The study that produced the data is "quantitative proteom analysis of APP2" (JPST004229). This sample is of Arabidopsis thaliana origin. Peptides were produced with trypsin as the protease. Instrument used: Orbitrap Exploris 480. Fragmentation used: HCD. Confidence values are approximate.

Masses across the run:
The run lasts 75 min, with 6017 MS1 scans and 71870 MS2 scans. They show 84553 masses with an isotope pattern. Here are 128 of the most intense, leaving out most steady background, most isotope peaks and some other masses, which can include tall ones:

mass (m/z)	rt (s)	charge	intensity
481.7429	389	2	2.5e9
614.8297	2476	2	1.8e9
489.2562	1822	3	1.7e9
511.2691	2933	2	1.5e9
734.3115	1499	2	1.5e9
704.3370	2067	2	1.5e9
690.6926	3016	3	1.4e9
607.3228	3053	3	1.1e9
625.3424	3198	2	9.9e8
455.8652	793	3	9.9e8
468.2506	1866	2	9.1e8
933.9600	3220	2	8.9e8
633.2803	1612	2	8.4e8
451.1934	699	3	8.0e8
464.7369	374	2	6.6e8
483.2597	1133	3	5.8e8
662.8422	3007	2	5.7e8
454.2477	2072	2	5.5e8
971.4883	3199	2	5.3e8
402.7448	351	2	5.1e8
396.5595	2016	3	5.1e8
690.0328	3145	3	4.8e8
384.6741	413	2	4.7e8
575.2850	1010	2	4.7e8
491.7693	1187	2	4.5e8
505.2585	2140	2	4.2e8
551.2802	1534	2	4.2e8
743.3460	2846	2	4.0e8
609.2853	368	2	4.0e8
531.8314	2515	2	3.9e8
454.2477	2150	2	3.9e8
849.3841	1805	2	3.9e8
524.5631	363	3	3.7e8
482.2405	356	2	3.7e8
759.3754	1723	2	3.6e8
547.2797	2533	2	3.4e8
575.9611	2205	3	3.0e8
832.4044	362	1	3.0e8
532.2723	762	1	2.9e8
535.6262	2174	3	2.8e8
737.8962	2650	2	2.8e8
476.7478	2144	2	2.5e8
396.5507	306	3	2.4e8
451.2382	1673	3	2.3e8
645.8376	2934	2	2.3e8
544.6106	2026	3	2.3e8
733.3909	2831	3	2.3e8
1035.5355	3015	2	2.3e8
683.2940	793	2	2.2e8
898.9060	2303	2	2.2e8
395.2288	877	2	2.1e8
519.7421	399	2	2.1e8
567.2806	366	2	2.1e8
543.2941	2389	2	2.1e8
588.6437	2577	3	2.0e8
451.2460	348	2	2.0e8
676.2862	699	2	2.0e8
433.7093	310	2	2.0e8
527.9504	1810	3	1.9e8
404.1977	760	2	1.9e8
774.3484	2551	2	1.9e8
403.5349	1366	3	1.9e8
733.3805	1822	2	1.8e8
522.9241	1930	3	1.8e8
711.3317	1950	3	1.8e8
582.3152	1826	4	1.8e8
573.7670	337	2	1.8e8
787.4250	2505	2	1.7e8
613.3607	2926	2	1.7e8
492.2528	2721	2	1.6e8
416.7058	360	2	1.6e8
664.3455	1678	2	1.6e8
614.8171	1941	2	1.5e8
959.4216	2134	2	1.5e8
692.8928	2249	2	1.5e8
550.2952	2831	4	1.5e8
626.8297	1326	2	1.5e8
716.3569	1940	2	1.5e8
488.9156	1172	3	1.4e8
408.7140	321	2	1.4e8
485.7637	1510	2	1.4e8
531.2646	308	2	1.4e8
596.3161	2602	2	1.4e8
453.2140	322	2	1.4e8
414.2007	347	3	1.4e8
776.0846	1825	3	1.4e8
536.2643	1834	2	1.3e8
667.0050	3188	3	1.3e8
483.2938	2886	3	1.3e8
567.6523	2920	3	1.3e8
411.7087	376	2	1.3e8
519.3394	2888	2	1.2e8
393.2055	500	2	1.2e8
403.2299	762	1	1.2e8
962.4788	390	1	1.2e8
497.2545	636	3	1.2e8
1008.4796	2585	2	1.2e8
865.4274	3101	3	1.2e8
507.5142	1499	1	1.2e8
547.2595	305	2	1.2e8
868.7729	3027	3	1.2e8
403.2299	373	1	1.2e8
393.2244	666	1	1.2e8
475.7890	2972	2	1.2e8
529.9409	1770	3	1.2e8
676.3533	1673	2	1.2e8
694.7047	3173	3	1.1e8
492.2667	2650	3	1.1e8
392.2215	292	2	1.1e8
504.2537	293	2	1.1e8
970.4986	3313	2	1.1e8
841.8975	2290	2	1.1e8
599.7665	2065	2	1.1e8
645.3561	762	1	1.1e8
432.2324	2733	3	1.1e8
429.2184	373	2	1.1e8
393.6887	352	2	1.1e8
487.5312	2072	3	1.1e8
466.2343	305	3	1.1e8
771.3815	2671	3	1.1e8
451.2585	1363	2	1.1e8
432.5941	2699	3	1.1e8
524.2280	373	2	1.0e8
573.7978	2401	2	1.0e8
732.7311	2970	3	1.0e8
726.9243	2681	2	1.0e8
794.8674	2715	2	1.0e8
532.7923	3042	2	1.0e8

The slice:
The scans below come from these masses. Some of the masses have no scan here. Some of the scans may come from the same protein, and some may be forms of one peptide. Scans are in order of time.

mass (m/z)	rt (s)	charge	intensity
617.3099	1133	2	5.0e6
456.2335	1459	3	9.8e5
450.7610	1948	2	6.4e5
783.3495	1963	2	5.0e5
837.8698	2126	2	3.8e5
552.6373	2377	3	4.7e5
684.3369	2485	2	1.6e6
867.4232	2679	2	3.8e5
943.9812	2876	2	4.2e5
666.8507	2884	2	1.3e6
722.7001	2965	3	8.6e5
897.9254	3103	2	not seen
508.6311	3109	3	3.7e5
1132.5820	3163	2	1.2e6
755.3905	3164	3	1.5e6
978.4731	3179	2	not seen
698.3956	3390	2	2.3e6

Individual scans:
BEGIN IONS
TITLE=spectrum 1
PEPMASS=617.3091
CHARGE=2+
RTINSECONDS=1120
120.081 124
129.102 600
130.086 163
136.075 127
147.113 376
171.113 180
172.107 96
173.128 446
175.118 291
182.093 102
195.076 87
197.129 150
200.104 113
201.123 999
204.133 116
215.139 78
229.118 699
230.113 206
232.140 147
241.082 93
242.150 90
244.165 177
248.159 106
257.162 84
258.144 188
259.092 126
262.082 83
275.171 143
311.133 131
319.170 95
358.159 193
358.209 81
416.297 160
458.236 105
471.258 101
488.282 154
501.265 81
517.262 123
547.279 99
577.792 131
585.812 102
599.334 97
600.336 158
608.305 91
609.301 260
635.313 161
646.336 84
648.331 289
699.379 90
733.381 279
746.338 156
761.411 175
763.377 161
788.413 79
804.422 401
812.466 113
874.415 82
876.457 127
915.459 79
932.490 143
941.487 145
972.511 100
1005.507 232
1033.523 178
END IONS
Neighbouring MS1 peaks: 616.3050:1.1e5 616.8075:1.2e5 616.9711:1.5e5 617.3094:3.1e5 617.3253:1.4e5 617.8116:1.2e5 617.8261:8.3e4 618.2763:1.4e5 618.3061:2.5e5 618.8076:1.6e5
Call: VEELQM(+15.99)NVQK
Est. probability: 99%
Source protein: Small ribosomal subunit protein uS3c (rps3, P56798)
Fragment matches:
- 129.102: y1-H2O
- 130.086: y1-NH3
- 147.113: y1
- 201.123: a2
- 229.118: b2
- 257.162: y2-H2O
- 258.144: y2-NH3
- 275.171: y2
- 358.159: b3
- 471.258: y4-NH3
- 488.282: y4
- 608.305: parent-H2O++
- 635.313: y5
- 699.379: y6-CH4SO
- 746.338: b6
- 763.377: y6
- 812.466: y7-CH4SO
- 876.457: y7
- 1005.507: y8
Likely co-fragmented peptide: QAQM(+15.99)ITEVSGR, charge 2, m/z 618.31; its peaks: y1 175.118, b2 200.104, y2 232.140, y3 319.170, y5 547.279, y6 648.331, y7 761.411

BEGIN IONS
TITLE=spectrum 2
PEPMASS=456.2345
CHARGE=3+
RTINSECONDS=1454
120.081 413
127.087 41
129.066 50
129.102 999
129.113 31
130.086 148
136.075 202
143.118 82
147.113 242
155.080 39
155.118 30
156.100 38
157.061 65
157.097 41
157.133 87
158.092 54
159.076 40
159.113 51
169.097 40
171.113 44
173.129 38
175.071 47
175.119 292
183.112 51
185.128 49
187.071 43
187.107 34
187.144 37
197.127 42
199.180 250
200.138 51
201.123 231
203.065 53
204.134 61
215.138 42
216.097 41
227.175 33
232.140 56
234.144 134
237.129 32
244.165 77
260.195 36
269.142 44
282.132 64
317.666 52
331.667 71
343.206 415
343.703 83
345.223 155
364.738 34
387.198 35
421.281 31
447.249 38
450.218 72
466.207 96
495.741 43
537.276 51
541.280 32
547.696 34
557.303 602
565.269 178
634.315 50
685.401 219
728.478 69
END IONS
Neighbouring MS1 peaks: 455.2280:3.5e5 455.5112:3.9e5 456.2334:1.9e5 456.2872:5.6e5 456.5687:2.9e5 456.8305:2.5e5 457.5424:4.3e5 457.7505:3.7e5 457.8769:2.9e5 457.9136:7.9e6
Call: GAAHEVPFSQPAR
Est. probability: 90%
Source protein: Serine carboxypeptidase-like 46 (SCPL46, Q8VY01)
Fragment matches:
- 120.081: immonium F
- 129.066: b2
- 129.113: immonium R
- 158.092: y1-NH3
- 175.119: y1
- 331.667: b7++
- 343.206: y3
- 466.207: b5
- 537.276: a6
- 541.280: y5-NH3
- 565.269: b6

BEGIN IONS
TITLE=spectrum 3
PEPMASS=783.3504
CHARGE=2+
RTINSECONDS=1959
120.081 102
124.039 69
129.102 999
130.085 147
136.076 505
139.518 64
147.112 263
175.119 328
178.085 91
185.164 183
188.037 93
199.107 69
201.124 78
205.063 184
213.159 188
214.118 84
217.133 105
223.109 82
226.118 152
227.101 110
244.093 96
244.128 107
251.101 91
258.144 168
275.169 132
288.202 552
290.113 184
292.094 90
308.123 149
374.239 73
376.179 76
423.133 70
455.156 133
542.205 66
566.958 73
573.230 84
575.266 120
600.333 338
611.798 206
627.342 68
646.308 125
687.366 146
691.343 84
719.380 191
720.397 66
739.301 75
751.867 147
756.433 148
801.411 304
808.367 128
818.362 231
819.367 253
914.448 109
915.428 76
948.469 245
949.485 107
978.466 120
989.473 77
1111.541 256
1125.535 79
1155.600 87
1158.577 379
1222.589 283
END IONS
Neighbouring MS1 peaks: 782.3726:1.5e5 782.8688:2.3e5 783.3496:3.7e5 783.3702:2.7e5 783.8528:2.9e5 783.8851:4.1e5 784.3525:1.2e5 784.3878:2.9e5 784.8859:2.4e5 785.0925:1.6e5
Call: YSGM(+15.99)YFNSPEVQK
Est. probability: 99%
Source protein: Serine carboxypeptidase-like 26 (SCPL26, Q9ZQQ0)
Fragment matches:
- 120.081: immonium F
- 129.102: y1-H2O
- 130.085: y1-NH3
- 136.076: immonium Y
- 147.112: y1
- 223.109: a2
- 251.101: b2
- 258.144: y2-NH3
- 275.169: y2
- 290.113: b3-H2O
- 292.094: internal-SGM(+15.99)
- 308.123: b3
- 374.239: y3
- 455.156: b4
- 600.333: y5
- 687.366: y6
- 801.411: y7
- 948.469: y8
- 1111.541: y9

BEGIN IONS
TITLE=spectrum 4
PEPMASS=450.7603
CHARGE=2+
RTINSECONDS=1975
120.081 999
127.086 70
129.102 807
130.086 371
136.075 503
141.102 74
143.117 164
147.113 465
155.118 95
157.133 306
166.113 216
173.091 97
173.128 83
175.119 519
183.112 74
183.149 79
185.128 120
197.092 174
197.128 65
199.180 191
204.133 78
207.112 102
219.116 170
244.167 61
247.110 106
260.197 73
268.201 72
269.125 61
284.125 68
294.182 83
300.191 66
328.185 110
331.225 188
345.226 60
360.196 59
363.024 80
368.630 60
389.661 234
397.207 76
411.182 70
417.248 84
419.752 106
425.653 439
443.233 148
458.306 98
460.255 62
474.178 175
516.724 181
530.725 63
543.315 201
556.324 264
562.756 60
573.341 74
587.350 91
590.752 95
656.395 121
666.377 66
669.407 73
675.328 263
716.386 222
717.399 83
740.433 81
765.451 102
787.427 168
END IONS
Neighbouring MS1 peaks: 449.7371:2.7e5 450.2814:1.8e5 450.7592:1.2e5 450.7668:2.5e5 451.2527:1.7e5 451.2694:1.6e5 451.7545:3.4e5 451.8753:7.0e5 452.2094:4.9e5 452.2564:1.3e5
Call: LAEELGLR
Est. probability: 99%
Source protein: Serine carboxypeptidase-like 46 (SCPL46, Q8VY01) (or a close relative)
Fragment matches:
- 157.133: a2
- 175.119: y1
- 185.128: b2
- 294.182: y5++
- 345.226: y3
- 458.306: y4
- 587.350: y5
- 716.386: y6
- 787.427: y7

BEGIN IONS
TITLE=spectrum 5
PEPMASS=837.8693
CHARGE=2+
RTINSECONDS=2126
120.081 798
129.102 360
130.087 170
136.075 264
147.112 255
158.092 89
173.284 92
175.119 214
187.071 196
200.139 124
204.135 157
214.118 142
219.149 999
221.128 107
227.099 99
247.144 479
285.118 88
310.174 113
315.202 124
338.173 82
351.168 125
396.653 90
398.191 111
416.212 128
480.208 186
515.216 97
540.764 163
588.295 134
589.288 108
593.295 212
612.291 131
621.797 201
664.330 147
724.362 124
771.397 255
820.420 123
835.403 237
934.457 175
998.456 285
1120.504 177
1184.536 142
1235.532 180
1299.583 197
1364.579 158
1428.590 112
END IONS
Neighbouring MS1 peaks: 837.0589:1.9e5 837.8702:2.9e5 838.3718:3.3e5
Call: FVEDGEYGNALEM(+15.99)GK
Est. probability: 99%
Source protein: Sugar transport protein 1 (STP1, P23586)
Fragment matches:
- 120.081: immonium F
- 129.102: y1-H2O
- 130.087: y1-NH3
- 136.075: immonium Y
- 147.112: y1
- 187.071: internal-GE
- 204.135: y2
- 219.149: a2
- 247.144: b2
- 351.168: y3
- 416.212: y4-CH4SO
- 480.208: y4
- 593.295: y5
- 664.330: y6
- 771.397: y8-CH4SO
- 835.403: y8
- 934.457: y9-CH4SO
- 998.456: y9
- 1184.536: y11
- 1428.590: y13

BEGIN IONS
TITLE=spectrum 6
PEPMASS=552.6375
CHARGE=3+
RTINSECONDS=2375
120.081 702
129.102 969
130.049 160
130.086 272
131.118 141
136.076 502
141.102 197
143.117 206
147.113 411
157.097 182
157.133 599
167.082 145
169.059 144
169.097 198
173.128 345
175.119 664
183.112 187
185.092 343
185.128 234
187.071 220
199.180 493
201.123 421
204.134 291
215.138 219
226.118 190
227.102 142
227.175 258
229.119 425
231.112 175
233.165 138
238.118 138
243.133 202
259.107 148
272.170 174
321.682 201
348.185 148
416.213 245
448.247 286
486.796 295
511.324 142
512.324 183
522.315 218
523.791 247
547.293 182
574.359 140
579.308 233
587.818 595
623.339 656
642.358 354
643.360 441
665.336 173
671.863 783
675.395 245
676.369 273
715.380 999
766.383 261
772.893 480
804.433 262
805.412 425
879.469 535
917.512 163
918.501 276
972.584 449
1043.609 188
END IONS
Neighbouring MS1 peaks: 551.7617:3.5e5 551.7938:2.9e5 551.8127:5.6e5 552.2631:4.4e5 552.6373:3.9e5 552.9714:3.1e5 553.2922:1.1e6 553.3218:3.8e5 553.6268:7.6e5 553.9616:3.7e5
Call: EGEPSIAPSLTLTGRK
Est. probability: 90%
Source protein: Photosystem I reaction center subunit XI, chloroplastic (PSAL, Q9SUI4)
Fragment matches:
- 129.102: y1-H2O
- 130.086: y1-NH3
- 147.113: y1
- 169.059: b2-H2O
- 187.071: b2
- 486.796: y9++
- 522.315: y10++
- 574.359: y5
- 972.584: y9
- 1043.609: y10

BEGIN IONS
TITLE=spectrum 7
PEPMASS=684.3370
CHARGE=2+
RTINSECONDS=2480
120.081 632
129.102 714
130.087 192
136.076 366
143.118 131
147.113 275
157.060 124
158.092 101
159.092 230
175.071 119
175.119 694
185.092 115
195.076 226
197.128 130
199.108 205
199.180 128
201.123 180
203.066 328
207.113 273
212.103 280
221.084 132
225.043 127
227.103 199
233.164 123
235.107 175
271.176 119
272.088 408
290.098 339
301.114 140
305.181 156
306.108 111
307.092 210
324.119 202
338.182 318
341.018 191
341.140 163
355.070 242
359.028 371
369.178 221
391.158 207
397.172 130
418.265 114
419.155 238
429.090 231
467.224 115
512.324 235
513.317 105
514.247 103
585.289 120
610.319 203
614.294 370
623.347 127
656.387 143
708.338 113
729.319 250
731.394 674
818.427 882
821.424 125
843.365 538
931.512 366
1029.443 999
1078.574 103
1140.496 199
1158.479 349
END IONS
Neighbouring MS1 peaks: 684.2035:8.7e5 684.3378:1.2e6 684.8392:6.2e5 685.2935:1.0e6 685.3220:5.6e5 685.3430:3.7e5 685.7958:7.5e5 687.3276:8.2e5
Call: SDSFLSPSEIASK
Est. probability: 99%
Source protein: Indole glucosinolate O-methyltransferase 4 (IGMT4, Q9LPU8)
Fragment matches:
- 120.081: immonium F
- 129.102: y1-H2O
- 130.087: y1-NH3
- 147.113: y1
- 175.071: a2
- 203.066: b2
- 272.088: b3-H2O
- 290.098: b3
- 305.181: y3
- 418.265: y4
- 419.155: b4-H2O
- 585.289: internal-PSEIAS
- 731.394: y7
- 818.427: y8
- 931.512: y9
- 1078.574: y10
Likely co-fragmented peptide: NPEWNDFEYR, charge 2, m/z 685.29; its peaks: y1 175.119, b2 212.103, y2 338.182, y3 467.224, y4 614.294, y5 729.319, y6 843.365, y7 1029.443, y8 1158.479

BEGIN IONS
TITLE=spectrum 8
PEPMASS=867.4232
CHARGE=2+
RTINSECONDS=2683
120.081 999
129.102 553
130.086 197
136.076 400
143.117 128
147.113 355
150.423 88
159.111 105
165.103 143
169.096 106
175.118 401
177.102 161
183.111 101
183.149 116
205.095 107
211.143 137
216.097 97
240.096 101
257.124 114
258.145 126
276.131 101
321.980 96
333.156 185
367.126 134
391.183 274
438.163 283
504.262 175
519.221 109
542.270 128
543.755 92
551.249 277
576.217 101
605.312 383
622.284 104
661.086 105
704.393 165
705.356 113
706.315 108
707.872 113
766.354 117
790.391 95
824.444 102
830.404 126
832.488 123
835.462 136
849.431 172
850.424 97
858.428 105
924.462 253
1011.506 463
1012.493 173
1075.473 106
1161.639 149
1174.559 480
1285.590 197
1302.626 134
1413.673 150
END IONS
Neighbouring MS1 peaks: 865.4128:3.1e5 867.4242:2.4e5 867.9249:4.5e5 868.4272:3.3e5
Call: VGFQQYSGYVTIDEK
Est. probability: 99%
Source protein: Serine carboxypeptidase-like 46 (SCPL46, Q8VY01)
Fragment matches:
- 120.081: immonium F
- 129.102: a2
- 130.086: y1-NH3
- 136.076: immonium Y
- 147.113: y1
- 177.102: internal-GF-CO
- 205.095: internal-GF
- 257.124: internal-QQ
- 258.145: y2-H2O
- 333.156: internal-GFQ
- 391.183: y3
- 504.262: y4
- 542.270: b5-H2O
- 605.312: y5
- 704.393: y6
- 706.315: b6-NH3
- 849.431: y7-H2O
- 850.424: y7-NH3
- 858.428: parent-H2O++
- 924.462: y8
- 1011.506: y9
- 1174.559: y10
- 1285.590: y11-NH3
- 1302.626: y11
- 1413.673: y12-NH3

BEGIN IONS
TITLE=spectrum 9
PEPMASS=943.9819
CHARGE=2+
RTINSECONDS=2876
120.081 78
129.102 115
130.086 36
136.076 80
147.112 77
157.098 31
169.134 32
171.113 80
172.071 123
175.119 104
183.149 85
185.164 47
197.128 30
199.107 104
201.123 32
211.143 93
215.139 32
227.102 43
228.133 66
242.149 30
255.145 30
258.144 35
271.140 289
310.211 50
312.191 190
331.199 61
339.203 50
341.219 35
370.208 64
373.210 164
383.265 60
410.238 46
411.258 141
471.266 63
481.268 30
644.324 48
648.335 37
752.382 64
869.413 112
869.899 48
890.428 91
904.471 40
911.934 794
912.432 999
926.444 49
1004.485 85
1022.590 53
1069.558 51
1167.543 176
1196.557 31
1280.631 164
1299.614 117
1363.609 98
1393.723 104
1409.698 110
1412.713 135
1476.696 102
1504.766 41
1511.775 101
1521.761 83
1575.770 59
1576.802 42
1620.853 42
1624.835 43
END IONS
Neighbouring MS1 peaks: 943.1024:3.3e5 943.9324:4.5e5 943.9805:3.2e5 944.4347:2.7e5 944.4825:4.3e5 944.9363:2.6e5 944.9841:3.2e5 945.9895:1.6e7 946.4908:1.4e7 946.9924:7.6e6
Call: TPIVIDDDNELGLM(+15.99)AVR
Est. probability: 90%
Source protein: Indole glucosinolate O-methyltransferase 4 (IGMT4, Q9LPU8)
Fragment matches:
- 171.113: a2
- 175.119: y1
- 199.107: b2
- 312.191: b3
- 383.265: a4
- 411.258: b4
- 1069.558: y10-CH4SO
- 1299.614: y12-CH4SO
- 1363.609: y12
- 1476.696: y13
- 1575.770: y14

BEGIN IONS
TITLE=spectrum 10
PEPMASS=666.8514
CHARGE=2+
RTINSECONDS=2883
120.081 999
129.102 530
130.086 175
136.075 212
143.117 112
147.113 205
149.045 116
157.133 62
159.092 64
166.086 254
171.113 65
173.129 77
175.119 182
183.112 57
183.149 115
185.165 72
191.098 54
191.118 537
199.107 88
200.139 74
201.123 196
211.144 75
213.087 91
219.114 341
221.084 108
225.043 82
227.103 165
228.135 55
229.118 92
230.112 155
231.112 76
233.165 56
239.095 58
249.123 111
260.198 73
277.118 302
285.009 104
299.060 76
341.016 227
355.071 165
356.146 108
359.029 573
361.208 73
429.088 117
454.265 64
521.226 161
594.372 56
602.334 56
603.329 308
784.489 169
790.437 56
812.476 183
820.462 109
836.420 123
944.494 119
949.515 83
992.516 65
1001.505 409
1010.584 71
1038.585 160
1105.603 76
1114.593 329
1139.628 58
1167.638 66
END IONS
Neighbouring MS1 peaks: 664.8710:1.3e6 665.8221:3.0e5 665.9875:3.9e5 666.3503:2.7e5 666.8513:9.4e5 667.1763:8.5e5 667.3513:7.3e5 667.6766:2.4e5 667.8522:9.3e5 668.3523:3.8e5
Call: AFLGGRPLPEEF
Est. probability: 99%
Source protein: Serine carboxypeptidase-like 46 (SCPL46, Q8VY01)
Fragment matches:
- 120.081: immonium F
- 166.086: y1
- 191.118: a2
- 219.114: b2
- 228.135: internal-LGG
- 277.118: y2-H2O
- 356.146: internal-PEE
- 521.226: y4
- 602.334: b6
- 784.489: a8
- 812.476: b8
- 944.494: y8
- 1001.505: y9
- 1010.584: a10
- 1038.585: b10
- 1114.593: y10
- 1139.628: a11
- 1167.638: b11

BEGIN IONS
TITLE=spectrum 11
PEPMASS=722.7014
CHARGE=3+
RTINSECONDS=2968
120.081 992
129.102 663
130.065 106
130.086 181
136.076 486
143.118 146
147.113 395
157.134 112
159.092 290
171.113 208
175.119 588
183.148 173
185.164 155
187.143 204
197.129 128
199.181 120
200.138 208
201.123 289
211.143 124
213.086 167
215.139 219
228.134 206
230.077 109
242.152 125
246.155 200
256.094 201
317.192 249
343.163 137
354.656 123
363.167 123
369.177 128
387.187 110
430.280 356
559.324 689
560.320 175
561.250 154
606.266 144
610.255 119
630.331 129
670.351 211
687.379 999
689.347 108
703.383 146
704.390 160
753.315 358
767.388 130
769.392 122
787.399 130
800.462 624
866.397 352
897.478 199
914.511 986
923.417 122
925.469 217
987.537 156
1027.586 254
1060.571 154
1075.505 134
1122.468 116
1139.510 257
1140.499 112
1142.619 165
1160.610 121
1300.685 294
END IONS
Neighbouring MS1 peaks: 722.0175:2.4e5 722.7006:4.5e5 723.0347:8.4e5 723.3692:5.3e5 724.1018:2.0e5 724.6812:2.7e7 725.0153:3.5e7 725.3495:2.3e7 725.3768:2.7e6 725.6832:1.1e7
Call: M(+15.99)KENSFLGTDINLQELAAR
Est. probability: 98%
Source protein: Vesicle-fusing ATPase (NSF, Q9M0Y8)
Fragment matches:
- 120.081: immonium F
- 143.118: internal-LG-CO
- 171.113: internal-LG
- 175.119: y1
- 200.138: internal-IN-CO
- 228.134: internal-IN
- 242.152: internal-LQ
- 246.155: y2
- 317.192: y3
- 343.163: internal-DIN
- 387.187: internal-LGTD
- 430.280: y4
- 559.324: y5
- 561.250: b10-H2O++
- 606.266: b5
- 670.351: y6-NH3
- 687.379: y6
- 753.315: b6
- 800.462: y7
- 866.397: b7
- 897.478: y8-NH3
- 914.511: y8
- 923.417: b8
- 925.469: b16++
- 1027.586: y9
- 1075.505: b10-CH4SO
- 1122.468: b10-NH3
- 1139.510: b10
- 1142.619: y10
- 1300.685: y12

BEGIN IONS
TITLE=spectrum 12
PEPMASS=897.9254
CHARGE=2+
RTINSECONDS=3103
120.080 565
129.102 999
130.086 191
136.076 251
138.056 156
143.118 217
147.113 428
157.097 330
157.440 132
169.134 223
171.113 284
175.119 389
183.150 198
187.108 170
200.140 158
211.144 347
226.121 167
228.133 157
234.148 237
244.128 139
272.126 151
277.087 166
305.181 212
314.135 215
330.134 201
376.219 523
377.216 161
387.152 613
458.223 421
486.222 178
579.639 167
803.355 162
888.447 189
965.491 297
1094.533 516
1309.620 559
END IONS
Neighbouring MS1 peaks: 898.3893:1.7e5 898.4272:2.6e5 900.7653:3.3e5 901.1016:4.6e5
Call: GVDDVSQEFDDLVAASK
Est. probability: 99%
Source protein: Sugar transport protein 1 (STP1, P23586)
Fragment matches:
- 120.080: immonium F
- 129.102: a2
- 130.086: y1-NH3
- 143.118: internal-VA-CO
- 147.113: y1
- 157.097: b2
- 171.113: internal-VA
- 187.108: internal-VS
- 244.128: a3
- 272.126: b3
- 305.181: y3
- 376.219: y4
- 387.152: b4
- 458.223: a5
- 486.222: b5
- 965.491: y9
- 1094.533: y10
- 1309.620: y12

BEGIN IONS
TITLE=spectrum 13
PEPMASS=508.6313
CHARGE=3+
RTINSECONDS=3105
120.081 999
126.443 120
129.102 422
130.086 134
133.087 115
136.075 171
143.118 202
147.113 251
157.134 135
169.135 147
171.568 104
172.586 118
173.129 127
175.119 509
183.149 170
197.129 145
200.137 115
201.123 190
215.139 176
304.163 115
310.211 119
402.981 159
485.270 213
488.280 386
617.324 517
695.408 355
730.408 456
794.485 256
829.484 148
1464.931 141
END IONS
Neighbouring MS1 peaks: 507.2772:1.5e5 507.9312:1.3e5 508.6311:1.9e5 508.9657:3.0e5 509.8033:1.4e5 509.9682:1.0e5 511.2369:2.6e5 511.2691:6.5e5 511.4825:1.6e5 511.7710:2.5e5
Call: KDQLPLVLEALER
Est. probability: 99%
Source protein: Delta-1-pyrroline-5-carboxylate dehydrogenase 12A1, mitochondrial (ALDH12A1, Q8VZC3)
Fragment matches:
- 175.119: y1
- 304.163: y2
- 310.211: internal-PLV
- 485.270: b4
- 488.280: y4
- 617.324: y5
- 695.408: b6
- 730.408: y6
- 794.485: b7
- 829.484: y7

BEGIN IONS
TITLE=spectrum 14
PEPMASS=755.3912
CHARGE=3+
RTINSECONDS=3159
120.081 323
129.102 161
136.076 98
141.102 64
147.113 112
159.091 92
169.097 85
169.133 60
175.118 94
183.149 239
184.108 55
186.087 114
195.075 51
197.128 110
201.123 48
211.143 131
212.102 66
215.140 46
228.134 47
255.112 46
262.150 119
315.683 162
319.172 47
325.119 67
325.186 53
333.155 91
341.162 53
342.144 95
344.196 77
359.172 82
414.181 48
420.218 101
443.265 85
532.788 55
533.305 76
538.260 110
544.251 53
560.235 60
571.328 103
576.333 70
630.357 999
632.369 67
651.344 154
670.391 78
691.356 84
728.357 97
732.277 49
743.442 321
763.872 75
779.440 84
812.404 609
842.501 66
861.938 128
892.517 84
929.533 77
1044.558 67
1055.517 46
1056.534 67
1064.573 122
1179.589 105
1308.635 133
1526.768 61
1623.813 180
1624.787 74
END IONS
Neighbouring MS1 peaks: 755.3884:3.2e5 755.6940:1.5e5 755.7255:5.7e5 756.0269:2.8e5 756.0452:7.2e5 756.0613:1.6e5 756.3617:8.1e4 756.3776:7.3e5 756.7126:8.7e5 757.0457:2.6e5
Call: AGVPVFVYSGDQDSVIPLTGSR
Est. probability: 99%
Source protein: Serine carboxypeptidase-like 46 (SCPL46, Q8VY01)
Fragment matches:
- 120.081: immonium F
- 136.076: immonium Y
- 175.118: y1
- 228.134: b3
- 262.150: y2
- 315.683: y6++
- 319.172: y3
- 325.186: b4
- 344.196: internal-PVF
- 420.218: y4
- 443.265: internal-VPVF
- 533.305: y5
- 571.328: b6
- 630.357: y6
- 670.391: b7
- 743.442: y7
- 842.501: y8
- 929.533: y9
- 1044.558: y10
Likely co-fragmented peptide: NPFGQVPAFEDGDLKLFESR, charge 3, m/z 756.04; its peaks: b2 212.102, b3 359.172, y4 538.260, b5 544.251, y5 651.344, y6 779.440, y7 892.517, y9 1064.573, y11 1308.635

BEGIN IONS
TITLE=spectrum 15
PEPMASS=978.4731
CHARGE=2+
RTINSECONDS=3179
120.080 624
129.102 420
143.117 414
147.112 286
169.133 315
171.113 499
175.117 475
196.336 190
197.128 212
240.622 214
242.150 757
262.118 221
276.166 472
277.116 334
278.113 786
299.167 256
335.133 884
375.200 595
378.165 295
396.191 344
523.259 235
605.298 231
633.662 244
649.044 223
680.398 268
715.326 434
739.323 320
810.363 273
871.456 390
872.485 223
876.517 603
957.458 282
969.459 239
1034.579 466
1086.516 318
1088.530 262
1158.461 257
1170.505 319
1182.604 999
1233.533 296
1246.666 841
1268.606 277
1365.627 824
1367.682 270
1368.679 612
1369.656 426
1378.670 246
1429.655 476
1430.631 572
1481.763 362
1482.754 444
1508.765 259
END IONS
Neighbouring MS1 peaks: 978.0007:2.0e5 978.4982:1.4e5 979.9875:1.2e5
Call: GIAIGNPVM(+15.99)EFATDFNSR isolated at M+1
Est. probability: 99%
Source protein: Serine carboxypeptidase-like 46 (SCPL46, Q8VY01)
Fragment matches:
- 120.080: immonium F
- 143.117: a2
- 171.113: b2
- 175.117: y1
- 242.150: b3
- 523.259: y4
- 715.326: y12++
- 739.323: y6
- 810.363: y7
- 957.458: y8
- 969.459: parent-NH3++
- 1233.533: y10
- 1368.679: b14-CH4SO
- 1429.655: y12

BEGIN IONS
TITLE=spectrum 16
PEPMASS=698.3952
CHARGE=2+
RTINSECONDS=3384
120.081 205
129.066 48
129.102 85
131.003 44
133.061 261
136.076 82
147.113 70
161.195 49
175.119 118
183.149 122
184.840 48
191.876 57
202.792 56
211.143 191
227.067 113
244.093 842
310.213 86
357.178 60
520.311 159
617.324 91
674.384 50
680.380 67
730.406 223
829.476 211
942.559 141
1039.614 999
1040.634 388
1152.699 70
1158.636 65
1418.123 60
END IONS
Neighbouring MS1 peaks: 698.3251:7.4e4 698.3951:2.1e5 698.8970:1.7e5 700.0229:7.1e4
Relative to scan 13, this peptide measures about 128.10 Da lighter. Shared peaks include scan 13's y1, y5, y6 and y7. Shifted by that mass: that scan's b4 to 357.178 (b3 here).
Call: DQLPLVLEALER
Est. probability: 99%
Source protein: Delta-1-pyrroline-5-carboxylate dehydrogenase 12A1, mitochondrial (ALDH12A1, Q8VZC3)
Fragment matches:
- 175.119: y1
- 183.149: internal-LP-CO
- 211.143: internal-LP
- 227.067: b2-NH3
- 244.093: b2
- 310.213: internal-PLV
- 357.178: b3
- 520.311: y9++
- 617.324: y5
- 730.406: y6
- 829.476: y7
- 942.559: y8
- 1039.614: y9
- 1152.699: y10

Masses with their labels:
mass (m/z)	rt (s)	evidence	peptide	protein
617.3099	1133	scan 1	VEELQM(+15.99)NVQK	rps3
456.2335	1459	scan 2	GAAHEVPFSQPAR	SCPL46
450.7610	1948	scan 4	LAEELGLR	SCPL46 (or a close relative)
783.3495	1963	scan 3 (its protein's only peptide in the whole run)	YSGM(+15.99)YFNSPEVQK	SCPL26 (rests on one peptide)
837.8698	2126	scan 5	FVEDGEYGNALEM(+15.99)GK	STP1
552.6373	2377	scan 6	EGEPSIAPSLTLTGRK	PSAL
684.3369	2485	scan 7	SDSFLSPSEIASK	IGMT4
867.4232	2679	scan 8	VGFQQYSGYVTIDEK	SCPL46
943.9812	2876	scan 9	TPIVIDDDNELGLM(+15.99)AVR	IGMT4
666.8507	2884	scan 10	AFLGGRPLPEEF	SCPL46
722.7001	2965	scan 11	M(+15.99)KENSFLGTDINLQELAAR	NSF
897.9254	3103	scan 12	GVDDVSQEFDDLVAASK	STP1
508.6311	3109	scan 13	KDQLPLVLEALER	ALDH12A1
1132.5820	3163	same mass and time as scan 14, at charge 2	AGVPVFVYSGDQDSVIPLTGSR	SCPL46
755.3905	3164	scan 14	AGVPVFVYSGDQDSVIPLTGSR	SCPL46
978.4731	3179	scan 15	GIAIGNPVM(+15.99)EFATDFNSR isolated at M+1	SCPL46
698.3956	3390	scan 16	DQLPLVLEALER	ALDH12A1

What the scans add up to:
- Scans 2, 4, 8, 10, 14 and 15: 6 peptides of Serine carboxypeptidase-like 46 (SCPL46, Q8VY01). These scans cover residues 43-57, 206-223, 369-390, 396-403, 435-447 and 454-465 of its 465 residues. 1 of the peptides could also come from a close relative.
- Scans 5 and 12: 2 peptides of Sugar transport protein 1 (STP1, P23586). These scans cover residues 247-263 and 498-512 of its 522 residues.
- Scans 7 and 9: 2 peptides of Indole glucosinolate O-methyltransferase 4 (IGMT4, Q9LPU8). These scans cover residues 15-31 and 61-73 of its 373 residues.
- Scans 13 and 16: 2 peptides of Delta-1-pyrroline-5-carboxylate dehydrogenase 12A1, mitochondrial (ALDH12A1, Q8VZC3). These scans cover residues 454-466 of its 556 residues.